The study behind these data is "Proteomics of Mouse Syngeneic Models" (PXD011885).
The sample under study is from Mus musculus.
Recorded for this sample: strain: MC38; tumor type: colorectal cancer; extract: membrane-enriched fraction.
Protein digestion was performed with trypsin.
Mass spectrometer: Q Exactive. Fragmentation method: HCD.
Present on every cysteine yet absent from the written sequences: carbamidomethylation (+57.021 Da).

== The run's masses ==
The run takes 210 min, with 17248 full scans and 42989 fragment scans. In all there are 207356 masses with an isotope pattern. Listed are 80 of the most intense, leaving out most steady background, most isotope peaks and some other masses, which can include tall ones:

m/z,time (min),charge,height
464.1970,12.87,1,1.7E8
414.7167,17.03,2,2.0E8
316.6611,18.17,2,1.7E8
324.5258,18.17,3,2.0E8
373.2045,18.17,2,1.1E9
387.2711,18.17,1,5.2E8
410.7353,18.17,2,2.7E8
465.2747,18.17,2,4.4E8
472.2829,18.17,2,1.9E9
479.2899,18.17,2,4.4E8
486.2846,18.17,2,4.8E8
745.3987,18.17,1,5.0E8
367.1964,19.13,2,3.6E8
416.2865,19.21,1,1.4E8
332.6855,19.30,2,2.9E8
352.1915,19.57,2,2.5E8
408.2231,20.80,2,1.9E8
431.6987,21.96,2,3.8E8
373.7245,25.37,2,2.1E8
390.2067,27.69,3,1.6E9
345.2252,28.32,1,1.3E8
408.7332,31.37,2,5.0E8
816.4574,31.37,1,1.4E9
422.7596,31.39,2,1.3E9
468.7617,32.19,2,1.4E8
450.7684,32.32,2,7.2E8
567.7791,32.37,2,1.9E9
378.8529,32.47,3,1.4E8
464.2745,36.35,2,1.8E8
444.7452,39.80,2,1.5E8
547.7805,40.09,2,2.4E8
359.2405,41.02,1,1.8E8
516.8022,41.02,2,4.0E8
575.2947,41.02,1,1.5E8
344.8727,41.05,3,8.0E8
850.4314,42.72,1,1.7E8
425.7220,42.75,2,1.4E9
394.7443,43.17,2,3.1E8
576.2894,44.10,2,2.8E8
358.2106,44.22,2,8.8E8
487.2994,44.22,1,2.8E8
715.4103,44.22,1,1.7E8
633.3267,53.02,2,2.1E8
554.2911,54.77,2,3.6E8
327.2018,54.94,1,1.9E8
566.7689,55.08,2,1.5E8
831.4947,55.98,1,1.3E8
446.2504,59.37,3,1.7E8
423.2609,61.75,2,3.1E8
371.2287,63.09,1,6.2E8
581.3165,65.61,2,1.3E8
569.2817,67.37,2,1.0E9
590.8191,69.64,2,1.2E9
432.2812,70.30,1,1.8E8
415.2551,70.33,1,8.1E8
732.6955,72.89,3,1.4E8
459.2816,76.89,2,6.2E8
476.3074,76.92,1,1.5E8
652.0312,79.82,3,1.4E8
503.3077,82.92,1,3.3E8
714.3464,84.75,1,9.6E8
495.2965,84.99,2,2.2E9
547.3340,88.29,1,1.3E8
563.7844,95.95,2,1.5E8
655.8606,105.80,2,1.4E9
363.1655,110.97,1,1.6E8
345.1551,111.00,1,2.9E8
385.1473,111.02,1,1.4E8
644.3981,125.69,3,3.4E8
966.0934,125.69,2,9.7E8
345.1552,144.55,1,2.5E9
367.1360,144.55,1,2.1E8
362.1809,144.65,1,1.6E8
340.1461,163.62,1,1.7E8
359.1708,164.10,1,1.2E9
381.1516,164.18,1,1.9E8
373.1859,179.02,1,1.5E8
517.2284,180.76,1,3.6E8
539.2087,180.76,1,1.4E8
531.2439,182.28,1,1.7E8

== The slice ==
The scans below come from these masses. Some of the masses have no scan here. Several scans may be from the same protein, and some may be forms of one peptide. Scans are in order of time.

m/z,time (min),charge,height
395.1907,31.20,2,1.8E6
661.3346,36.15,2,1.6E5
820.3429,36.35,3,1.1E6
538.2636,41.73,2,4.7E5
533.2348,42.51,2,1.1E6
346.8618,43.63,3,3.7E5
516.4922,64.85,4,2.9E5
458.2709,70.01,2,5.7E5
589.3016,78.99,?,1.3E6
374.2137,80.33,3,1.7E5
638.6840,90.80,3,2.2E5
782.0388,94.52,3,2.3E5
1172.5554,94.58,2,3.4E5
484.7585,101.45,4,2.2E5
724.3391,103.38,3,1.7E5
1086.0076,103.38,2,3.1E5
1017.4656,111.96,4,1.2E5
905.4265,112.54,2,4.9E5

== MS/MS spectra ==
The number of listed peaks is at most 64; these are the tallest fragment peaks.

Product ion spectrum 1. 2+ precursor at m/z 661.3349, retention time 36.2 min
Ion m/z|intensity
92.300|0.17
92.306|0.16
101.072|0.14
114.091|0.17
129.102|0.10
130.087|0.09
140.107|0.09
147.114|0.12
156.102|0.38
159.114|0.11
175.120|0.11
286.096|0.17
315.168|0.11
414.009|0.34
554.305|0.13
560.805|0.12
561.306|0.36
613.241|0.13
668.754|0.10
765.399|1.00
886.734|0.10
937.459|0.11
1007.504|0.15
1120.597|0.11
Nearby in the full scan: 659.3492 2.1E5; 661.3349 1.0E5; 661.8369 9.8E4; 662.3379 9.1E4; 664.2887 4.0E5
Hits: no peptide assigned

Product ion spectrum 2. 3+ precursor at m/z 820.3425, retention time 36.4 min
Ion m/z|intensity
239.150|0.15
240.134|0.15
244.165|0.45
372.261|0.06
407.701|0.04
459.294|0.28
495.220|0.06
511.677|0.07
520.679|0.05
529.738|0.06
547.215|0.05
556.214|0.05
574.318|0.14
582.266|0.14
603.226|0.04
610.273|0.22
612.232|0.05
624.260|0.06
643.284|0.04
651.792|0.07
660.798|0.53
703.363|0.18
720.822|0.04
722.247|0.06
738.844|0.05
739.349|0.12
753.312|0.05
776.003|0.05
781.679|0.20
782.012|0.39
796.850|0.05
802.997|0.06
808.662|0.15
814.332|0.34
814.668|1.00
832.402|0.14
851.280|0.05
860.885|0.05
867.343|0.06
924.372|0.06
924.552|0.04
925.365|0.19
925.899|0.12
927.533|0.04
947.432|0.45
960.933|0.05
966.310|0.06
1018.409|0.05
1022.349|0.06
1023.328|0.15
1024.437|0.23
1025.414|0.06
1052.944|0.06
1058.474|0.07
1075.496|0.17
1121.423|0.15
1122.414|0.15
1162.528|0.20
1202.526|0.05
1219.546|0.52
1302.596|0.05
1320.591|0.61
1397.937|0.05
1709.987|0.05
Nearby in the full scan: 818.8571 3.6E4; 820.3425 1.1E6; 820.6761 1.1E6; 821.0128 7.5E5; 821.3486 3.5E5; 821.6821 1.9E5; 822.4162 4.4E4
Hits: none found

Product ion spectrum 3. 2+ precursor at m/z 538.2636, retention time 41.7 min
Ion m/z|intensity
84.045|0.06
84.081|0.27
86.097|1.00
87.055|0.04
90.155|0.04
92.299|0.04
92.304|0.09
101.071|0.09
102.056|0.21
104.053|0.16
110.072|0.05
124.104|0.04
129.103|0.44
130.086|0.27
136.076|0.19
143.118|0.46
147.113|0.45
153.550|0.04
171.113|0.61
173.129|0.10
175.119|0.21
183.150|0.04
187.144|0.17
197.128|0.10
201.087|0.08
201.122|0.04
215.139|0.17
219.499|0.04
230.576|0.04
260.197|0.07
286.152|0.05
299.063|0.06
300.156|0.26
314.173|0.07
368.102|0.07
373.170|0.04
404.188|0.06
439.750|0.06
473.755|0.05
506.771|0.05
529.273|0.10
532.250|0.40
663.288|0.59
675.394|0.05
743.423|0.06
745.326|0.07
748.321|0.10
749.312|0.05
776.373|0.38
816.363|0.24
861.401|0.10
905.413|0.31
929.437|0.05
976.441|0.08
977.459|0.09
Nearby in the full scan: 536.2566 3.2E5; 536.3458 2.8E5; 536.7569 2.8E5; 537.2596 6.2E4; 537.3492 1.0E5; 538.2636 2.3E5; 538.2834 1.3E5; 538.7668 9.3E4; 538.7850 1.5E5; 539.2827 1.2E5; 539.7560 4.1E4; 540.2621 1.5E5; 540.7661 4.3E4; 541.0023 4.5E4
Hits:
* VAEIMQNDR (confidence 0.99)
Source protein: Protein phosphatase 1L (Ppm1l, Q8BHN0)
Explained peaks:
- 86.097: immonium L/I
- 171.113: b2
- 663.288: y5
- 143.118: a2
- 532.250: y4
- 776.373: y6
- 905.413: y7
- 300.156: b3
- 102.056: immonium E
- 175.119: y1
- 104.053: immonium M
- 101.071: immonium Q
- 976.441: y8
- 201.087: int. AE
- 314.173: int. AEI
- 84.045: immonium E-H2O
- 404.188: y3
- 87.055: immonium N

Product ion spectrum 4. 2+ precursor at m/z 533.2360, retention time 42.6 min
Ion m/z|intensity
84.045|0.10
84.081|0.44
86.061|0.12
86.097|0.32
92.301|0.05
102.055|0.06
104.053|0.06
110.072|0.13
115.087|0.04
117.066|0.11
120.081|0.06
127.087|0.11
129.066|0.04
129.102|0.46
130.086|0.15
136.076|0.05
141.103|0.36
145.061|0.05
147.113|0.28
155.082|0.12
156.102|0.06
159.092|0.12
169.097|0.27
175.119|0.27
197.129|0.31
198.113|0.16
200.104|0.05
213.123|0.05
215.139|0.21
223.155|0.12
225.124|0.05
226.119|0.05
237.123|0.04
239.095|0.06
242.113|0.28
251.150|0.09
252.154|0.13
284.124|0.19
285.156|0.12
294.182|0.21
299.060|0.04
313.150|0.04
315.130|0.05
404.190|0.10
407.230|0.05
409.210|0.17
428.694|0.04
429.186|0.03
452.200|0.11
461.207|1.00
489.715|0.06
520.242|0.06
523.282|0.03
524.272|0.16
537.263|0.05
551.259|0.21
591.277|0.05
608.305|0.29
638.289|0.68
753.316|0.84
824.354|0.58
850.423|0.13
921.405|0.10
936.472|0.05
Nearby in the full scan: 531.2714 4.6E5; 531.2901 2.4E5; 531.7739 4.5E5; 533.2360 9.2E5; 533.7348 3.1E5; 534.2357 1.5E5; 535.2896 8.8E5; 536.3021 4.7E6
Hits:
* SGPADSFNDR (confidence 0.99)
Source protein: Leucine--tRNA ligase, cytoplasmic (Lars1, Q8BMJ2)
Explained peaks:
- 461.207: y8^2
- 753.316: y6
- 638.289: y5
- 824.354: y7
- 141.103: int. PA-CO
- 242.113: b3
- 175.119: y1
- 169.097: int. PA
- 551.259: y4
- 284.124: int. PAD
- 285.156: a4
- 155.082: int. GP
- 127.087: int. GP-CO
- 452.200: y8-H2O^2
- 117.066: a2
- 921.405: y8
- 404.190: y3
- 120.081: immonium F
- 489.715: y9^2
- 145.061: b2
- 226.119: int. GPA
- 313.150: b4

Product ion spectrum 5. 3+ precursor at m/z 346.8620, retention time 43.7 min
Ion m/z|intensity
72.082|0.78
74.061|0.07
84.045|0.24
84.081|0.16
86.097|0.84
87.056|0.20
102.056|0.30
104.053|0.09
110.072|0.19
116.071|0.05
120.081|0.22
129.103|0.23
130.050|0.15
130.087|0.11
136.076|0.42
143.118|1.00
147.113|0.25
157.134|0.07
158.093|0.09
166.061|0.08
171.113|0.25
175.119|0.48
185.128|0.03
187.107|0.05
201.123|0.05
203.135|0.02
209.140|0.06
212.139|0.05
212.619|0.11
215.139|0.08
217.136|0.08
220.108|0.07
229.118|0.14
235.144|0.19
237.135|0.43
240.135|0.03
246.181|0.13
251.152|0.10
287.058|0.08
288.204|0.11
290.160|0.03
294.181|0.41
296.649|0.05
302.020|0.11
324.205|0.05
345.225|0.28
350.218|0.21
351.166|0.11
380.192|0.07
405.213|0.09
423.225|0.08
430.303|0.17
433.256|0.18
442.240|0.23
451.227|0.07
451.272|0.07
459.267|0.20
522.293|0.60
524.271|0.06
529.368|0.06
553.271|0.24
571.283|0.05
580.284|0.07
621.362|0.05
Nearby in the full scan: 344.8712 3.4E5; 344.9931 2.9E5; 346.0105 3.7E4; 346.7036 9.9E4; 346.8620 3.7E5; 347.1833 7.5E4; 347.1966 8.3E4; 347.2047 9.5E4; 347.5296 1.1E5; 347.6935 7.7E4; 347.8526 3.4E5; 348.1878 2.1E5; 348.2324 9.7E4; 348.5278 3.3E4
Hits:
* VHLTENGLR (confidence 0.99)
Source protein: Leucine--tRNA ligase, cytoplasmic (Lars1, Q8BMJ2)
Explained peaks:
- 86.097: immonium L/I
- 72.082: immonium V
- 175.119: y1
- 237.135: b2
- 102.056: immonium E
- 345.225: y3
- 84.045: immonium E-H2O
- 442.240: y4-NH3
- 350.218: b3
- 87.056: immonium N
- 459.267: y4
- 110.072: immonium H
- 433.256: b4-H2O
- 288.204: y2
- 158.093: y1-NH3
- 74.061: immonium T
- 209.140: a2
- 571.283: y5-NH3

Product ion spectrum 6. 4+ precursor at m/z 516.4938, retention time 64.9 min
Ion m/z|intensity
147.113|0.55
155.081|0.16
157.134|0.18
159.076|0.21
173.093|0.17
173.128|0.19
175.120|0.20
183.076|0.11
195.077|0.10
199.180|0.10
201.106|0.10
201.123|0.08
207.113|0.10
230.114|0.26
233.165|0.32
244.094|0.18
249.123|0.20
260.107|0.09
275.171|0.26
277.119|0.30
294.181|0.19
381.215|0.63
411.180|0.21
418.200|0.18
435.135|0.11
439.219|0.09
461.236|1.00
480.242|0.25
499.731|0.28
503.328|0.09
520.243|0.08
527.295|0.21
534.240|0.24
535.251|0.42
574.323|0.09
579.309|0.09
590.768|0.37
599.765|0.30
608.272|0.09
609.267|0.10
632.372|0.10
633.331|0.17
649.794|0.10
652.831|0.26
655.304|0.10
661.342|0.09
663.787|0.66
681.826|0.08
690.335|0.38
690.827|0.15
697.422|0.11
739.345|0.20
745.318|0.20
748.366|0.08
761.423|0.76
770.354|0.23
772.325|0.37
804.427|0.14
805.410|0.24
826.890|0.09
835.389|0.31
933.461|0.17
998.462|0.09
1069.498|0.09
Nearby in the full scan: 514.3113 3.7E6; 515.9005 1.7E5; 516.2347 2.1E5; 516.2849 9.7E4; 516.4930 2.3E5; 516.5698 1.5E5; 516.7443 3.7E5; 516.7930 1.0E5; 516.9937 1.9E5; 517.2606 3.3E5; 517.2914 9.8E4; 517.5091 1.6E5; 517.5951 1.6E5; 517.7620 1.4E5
Hits:
* LCHLYQDHMQYIGEGAK (confidence 0.99)
Source protein: Protein Wnt-5a (Wnt5a, P22725)
Explained peaks:
- 461.236: y5
- 663.787: b10^2
- 147.113: y1
- 599.765: b9^2
- 275.171: y3
- 534.240: b8^2
- 770.354: y13^2
- 411.180: b3
- 745.318: b11^2
- 244.094: int. GEG
- 574.323: y6
- 826.890: y14^2
- 201.123: y2-NH3
- 520.243: int. LYQD

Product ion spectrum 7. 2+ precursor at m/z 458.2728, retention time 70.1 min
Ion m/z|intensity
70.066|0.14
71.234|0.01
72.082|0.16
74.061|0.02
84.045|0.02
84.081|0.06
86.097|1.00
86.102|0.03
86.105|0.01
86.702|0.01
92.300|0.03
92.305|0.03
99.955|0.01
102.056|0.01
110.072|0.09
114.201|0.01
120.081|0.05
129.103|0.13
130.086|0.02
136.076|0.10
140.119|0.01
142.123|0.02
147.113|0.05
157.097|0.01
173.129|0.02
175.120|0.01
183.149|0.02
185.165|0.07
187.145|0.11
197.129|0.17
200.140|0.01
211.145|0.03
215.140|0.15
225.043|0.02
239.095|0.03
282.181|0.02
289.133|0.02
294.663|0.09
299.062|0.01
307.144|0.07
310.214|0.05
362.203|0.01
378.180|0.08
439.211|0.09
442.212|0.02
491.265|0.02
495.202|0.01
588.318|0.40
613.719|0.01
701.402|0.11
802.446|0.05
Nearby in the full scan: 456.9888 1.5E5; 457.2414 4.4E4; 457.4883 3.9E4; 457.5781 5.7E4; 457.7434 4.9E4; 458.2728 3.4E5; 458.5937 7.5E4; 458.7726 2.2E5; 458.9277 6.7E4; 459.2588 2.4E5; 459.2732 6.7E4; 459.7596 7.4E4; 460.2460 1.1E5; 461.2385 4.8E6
Hits:
* ITIPLACK (confidence 0.99)
Source protein: Sphingosine-1-phosphate phosphatase 1 (Sgpp1, Q9JI99)
Explained peaks:
- 86.097: immonium L/I
- 588.318: y5
- 197.129: b2-H2O
- 215.140: b2
- 70.066: immonium P
- 129.103: y1-H2O
- 701.402: y6
- 187.145: a2
- 294.663: y5^2
- 378.180: y3
- 307.144: y2
- 84.081: immonium K-NH3
- 147.113: y1
- 802.446: y7
- 310.214: b3-H2O
- 211.145: int. IP
- 74.061: immonium T
- 442.212: int. PLAC
- 491.265: y4
- 130.086: y1-NH3
- 282.181: int. PLA
- 289.133: y2-H2O
- 183.149: int. IP-CO

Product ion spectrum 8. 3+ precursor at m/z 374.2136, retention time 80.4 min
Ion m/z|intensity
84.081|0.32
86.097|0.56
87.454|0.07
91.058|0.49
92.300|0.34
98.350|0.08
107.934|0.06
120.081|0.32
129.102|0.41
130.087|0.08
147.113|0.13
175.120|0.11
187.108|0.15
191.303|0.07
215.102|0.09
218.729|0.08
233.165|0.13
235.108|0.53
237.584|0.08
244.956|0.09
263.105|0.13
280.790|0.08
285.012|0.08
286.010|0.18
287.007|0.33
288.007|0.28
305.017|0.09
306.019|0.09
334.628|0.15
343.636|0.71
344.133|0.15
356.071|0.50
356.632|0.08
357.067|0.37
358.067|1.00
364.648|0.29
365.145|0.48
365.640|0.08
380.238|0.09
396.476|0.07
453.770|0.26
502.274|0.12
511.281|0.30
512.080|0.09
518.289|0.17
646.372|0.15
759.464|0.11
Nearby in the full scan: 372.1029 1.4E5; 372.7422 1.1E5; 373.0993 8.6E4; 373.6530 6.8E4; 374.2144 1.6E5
Hits:
* VDFLKEIEK (confidence 0.99)
Source protein: Leucine--tRNA ligase, cytoplasmic (Lars1, Q8BMJ2)
Explained peaks:
- 86.097: immonium L/I
- 129.102: y1-H2O
- 120.081: immonium F
- 84.081: immonium K-NH3
- 511.281: y8^2
- 453.770: y7^2
- 518.289: y4
- 187.108: a2
- 646.372: y5
- 147.113: y1
- 502.274: y8-H2O^2
- 759.464: y6
- 380.238: y6^2
- 215.102: b2
- 130.087: y1-NH3

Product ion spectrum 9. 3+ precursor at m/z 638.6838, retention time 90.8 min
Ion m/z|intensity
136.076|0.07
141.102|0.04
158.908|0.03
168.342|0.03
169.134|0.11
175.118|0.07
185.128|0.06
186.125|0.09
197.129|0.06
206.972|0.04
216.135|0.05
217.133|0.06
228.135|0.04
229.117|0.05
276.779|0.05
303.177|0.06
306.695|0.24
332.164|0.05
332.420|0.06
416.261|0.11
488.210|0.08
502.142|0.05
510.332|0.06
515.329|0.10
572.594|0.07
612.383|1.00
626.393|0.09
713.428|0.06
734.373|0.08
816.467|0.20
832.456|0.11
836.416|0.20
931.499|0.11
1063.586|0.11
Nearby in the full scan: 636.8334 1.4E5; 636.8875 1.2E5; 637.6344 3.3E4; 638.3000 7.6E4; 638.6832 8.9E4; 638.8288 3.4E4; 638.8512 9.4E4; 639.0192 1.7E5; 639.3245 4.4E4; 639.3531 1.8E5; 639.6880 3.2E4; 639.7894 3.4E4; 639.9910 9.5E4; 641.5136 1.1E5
Hits:
* DLFTRGVNRENPVAGLR (confidence 0.90)
Source protein: Uncharacterized protein (F930017D23Rik, Q3TZ88)
Explained peaks:
- 612.383: y6
- 306.695: y6^2
- 416.261: y4
- 169.134: int. PV-CO
- 515.329: y5
- 175.118: y1
- 197.129: int. PV
- 229.117: b2
- 228.135: int. VAG

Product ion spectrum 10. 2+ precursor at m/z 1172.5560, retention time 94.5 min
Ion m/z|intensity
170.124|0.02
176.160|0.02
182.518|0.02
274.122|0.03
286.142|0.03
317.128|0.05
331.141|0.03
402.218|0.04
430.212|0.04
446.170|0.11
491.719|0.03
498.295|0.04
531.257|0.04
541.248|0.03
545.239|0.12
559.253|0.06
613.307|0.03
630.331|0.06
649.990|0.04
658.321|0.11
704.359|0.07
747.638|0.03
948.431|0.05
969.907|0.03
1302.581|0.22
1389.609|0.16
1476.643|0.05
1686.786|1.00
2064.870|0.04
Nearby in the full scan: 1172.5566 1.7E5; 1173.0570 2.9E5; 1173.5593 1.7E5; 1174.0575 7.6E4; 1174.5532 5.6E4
Hits:
* LCGVEVPLSSPAADEDAETEVR (confidence 0.90)
Source protein: Sphingosine-1-phosphate phosphatase 1 (Sgpp1, Q9JI99)
Explained peaks:
- 1686.786: y16
- 1302.581: y12
- 1389.609: y13
- 446.170: int. CGVE
- 658.321: b6
- 704.359: y6
- 559.253: b5
- 630.331: a6
- 1476.643: y14
- 948.431: y8
- 317.128: int. CGV
- 531.257: a5
- 402.218: a4
- 430.212: b4
- 541.248: b5-H2O
- 274.122: b2
- 331.141: b3
- 286.142: int. GVE

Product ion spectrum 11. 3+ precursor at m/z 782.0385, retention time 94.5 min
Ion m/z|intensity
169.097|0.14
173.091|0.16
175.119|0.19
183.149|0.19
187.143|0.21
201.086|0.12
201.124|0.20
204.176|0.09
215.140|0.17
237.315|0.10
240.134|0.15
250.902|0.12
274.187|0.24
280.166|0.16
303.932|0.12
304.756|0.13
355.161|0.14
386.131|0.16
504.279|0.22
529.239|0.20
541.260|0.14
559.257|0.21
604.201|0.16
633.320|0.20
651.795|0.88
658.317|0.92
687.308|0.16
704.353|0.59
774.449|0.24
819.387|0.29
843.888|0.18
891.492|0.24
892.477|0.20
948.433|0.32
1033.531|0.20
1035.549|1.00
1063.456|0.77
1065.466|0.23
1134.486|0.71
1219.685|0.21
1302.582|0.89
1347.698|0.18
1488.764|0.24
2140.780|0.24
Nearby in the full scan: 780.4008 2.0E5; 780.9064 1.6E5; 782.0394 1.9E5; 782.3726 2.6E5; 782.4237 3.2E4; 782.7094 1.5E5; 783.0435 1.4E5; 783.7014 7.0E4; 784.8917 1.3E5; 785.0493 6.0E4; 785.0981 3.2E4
The same neutral mass as scan 10, at another charge and at about the same time. Shared peaks include that scan's b5, b6, y6, y8 and y12.
Hits:
* LCGVEVPLSSPAADEDAETEVR (confidence 0.99)
Source protein: Sphingosine-1-phosphate phosphatase 1 (Sgpp1, Q9JI99)
Explained peaks:
- 658.317: b6
- 1302.582: y12
- 651.795: y12^2
- 1063.456: y9
- 1134.486: y10
- 704.353: y6
- 948.433: y8
- 819.387: y7
- 274.187: y2
- 504.279: y4
- 559.257: b5
- 201.124: int. LS
- 633.320: y5
- 175.119: y1
- 843.888: y16^2
- 173.091: int. AE-CO
- 240.134: int. PAA
- 355.161: int. PAAD
- 169.097: int. PA
- 201.086: int. AE

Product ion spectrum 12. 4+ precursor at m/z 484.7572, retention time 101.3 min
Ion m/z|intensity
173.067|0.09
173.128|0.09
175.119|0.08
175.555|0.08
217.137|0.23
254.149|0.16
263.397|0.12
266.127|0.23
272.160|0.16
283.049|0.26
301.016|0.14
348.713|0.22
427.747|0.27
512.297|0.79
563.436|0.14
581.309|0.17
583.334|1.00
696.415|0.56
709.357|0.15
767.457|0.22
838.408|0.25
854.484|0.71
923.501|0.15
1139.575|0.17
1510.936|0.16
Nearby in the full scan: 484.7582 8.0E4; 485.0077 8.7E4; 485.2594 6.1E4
Hits:
* GAHLTTQEMLSALASHIR (confidence 0.99)
Source protein: Large ribosomal subunit protein mL53 (Mrpl53, Q9D1H8)
Explained peaks:
- 583.334: y5
- 512.297: y4
- 854.484: y8
- 696.415: y6
- 427.747: y8^2
- 838.408: b8
- 266.127: b3
- 348.713: y6^2
- 767.457: y7
- 581.309: b6
- 254.149: int. LSA-H2O
- 272.160: int. LSA
- 709.357: b7
- 175.119: y1

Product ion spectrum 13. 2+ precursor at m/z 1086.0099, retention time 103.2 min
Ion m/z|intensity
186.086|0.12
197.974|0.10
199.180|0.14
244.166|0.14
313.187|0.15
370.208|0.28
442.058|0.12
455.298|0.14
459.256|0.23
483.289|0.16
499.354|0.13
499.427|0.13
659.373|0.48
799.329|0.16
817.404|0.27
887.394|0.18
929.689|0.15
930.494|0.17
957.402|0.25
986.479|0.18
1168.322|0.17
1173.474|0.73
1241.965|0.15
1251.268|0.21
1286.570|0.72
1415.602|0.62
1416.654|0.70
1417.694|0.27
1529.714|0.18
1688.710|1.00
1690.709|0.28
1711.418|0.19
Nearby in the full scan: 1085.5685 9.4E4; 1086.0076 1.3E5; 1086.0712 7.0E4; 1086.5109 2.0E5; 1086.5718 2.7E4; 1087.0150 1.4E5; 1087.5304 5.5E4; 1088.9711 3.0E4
Hits:
* LAQGICLELSEASSCEEFK (confidence 0.90)
Source protein: Hematopoietic progenitor cell antigen CD34 (Cd34, Q64314)
Explained peaks:
- 1688.710: y14
- 1173.474: y10
- 1286.570: y11
- 1415.602: y12
- 370.208: b4
- 957.402: y8
- 483.289: b5
- 799.329: y6
- 313.187: b3
- 455.298: a5
- 186.086: int. QG

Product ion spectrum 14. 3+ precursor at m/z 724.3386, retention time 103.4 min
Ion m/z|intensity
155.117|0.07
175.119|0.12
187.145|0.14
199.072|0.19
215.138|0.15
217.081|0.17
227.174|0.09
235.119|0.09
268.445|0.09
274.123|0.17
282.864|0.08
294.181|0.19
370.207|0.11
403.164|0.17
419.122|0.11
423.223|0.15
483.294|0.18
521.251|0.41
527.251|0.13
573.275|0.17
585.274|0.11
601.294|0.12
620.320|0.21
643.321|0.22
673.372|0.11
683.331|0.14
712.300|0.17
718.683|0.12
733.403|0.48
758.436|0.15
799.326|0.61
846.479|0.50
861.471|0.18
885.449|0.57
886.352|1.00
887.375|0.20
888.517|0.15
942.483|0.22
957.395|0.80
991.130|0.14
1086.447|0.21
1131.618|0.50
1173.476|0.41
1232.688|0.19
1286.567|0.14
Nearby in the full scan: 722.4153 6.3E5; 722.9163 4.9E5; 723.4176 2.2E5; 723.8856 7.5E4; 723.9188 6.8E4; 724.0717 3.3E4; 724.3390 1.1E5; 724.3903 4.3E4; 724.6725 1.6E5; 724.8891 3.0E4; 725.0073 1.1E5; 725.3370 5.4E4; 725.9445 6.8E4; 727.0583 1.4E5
Same neutral mass as scan 13, at another charge and at about the same time. Recurring here: scan 13's b4, b5, y6, y8, y10 and y11.
Hits:
* LAQGICLELSEASSCEEFK (confidence 0.99)
Source protein: Hematopoietic progenitor cell antigen CD34 (Cd34, Q64314)
Explained peaks:
- 886.352: y7
- 957.395: y8
- 799.326: y6
- 885.449: b8
- 1173.476: y10
- 643.321: b6
- 1086.447: y9
- 199.072: int. SE-H2O
- 294.181: y2
- 483.294: b5
- 217.081: int. SE
- 403.164: int. CLE
- 274.123: int. IC
- 712.300: y5
- 423.223: y3
- 1286.567: y11
- 419.122: int. CEE
- 370.207: b4

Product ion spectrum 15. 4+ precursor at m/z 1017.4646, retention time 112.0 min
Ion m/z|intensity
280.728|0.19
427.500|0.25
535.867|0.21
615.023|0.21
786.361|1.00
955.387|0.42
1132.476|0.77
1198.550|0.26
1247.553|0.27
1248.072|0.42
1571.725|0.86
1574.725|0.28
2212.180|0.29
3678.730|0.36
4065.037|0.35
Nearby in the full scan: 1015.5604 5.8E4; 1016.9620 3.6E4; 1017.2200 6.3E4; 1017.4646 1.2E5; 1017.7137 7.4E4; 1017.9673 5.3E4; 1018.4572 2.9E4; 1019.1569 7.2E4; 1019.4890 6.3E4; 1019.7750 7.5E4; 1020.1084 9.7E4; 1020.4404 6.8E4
Hits: none found

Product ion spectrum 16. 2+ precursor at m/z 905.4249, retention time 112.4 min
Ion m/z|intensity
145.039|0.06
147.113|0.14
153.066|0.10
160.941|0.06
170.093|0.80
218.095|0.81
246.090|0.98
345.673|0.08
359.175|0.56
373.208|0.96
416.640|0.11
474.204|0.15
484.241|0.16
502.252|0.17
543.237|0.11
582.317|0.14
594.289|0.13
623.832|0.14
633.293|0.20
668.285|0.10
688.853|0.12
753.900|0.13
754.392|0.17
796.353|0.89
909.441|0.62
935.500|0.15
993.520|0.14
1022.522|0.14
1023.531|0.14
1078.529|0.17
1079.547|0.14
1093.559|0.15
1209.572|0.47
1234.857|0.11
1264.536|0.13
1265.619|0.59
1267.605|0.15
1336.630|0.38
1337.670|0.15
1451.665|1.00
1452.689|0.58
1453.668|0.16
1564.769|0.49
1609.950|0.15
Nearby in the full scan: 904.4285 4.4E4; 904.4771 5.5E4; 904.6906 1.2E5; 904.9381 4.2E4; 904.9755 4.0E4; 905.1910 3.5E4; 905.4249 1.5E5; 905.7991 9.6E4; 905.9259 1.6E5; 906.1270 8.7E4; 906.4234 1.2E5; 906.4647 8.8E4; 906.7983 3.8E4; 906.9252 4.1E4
Hits:
* NMIDAGDALIYMEPEK (confidence 0.99)
Source protein: Leucine--tRNA ligase, cytoplasmic (Lars1, Q8BMJ2)
Explained peaks:
- 1451.665: y13
- 246.090: b2
- 373.208: y3
- 796.353: y6
- 218.095: a2
- 909.441: y7
- 1265.619: y11
- 359.175: b3
- 1564.769: y14
- 1336.630: y12
- 633.293: y5
- 502.252: y4
- 484.241: y4-H2O
- 1093.559: y9
- 474.204: b4
- 1023.531: y8 13C
- 147.113: y1
- 1022.522: y8

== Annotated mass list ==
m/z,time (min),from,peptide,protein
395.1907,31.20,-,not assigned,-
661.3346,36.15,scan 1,not assigned,-
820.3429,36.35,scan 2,not assigned,-
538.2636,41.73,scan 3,VAEIMQNDR,Ppm1l
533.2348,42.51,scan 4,SGPADSFNDR,Lars1
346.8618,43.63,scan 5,VHLTENGLR,Lars1
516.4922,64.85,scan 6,LCHLYQDHMQYIGEGAK,Wnt5a
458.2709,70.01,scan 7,ITIPLACK,Sgpp1
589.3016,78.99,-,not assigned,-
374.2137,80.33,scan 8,VDFLKEIEK,Lars1
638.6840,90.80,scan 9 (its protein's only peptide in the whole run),DLFTRGVNRENPVAGLR,Uncharacterized protein (Q3TZ88) (rests on one peptide)
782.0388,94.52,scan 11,LCGVEVPLSSPAADEDAETEVR,Sgpp1
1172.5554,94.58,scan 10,LCGVEVPLSSPAADEDAETEVR,Sgpp1
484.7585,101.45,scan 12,GAHLTTQEMLSALASHIR,Mrpl53
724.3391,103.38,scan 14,LAQGICLELSEASSCEEFK,Cd34
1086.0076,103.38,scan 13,LAQGICLELSEASSCEEFK,Cd34
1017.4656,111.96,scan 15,not assigned,-
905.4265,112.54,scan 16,NMIDAGDALIYMEPEK,Lars1

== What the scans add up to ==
- Scans 4, 5, 8 and 16: 4 peptides of Leucine--tRNA ligase, cytoplasmic (Lars1, Q8BMJ2). These scans cover residues 10-18, 499-514, 788-797 and 1158-1166 of its 1178 residues.
- Scans 7, 10 and 11: 2 peptides of Sphingosine-1-phosphate phosphatase 1 (Sgpp1, Q9JI99). These scans cover residues 26-47 and 375-382 of its 430 residues.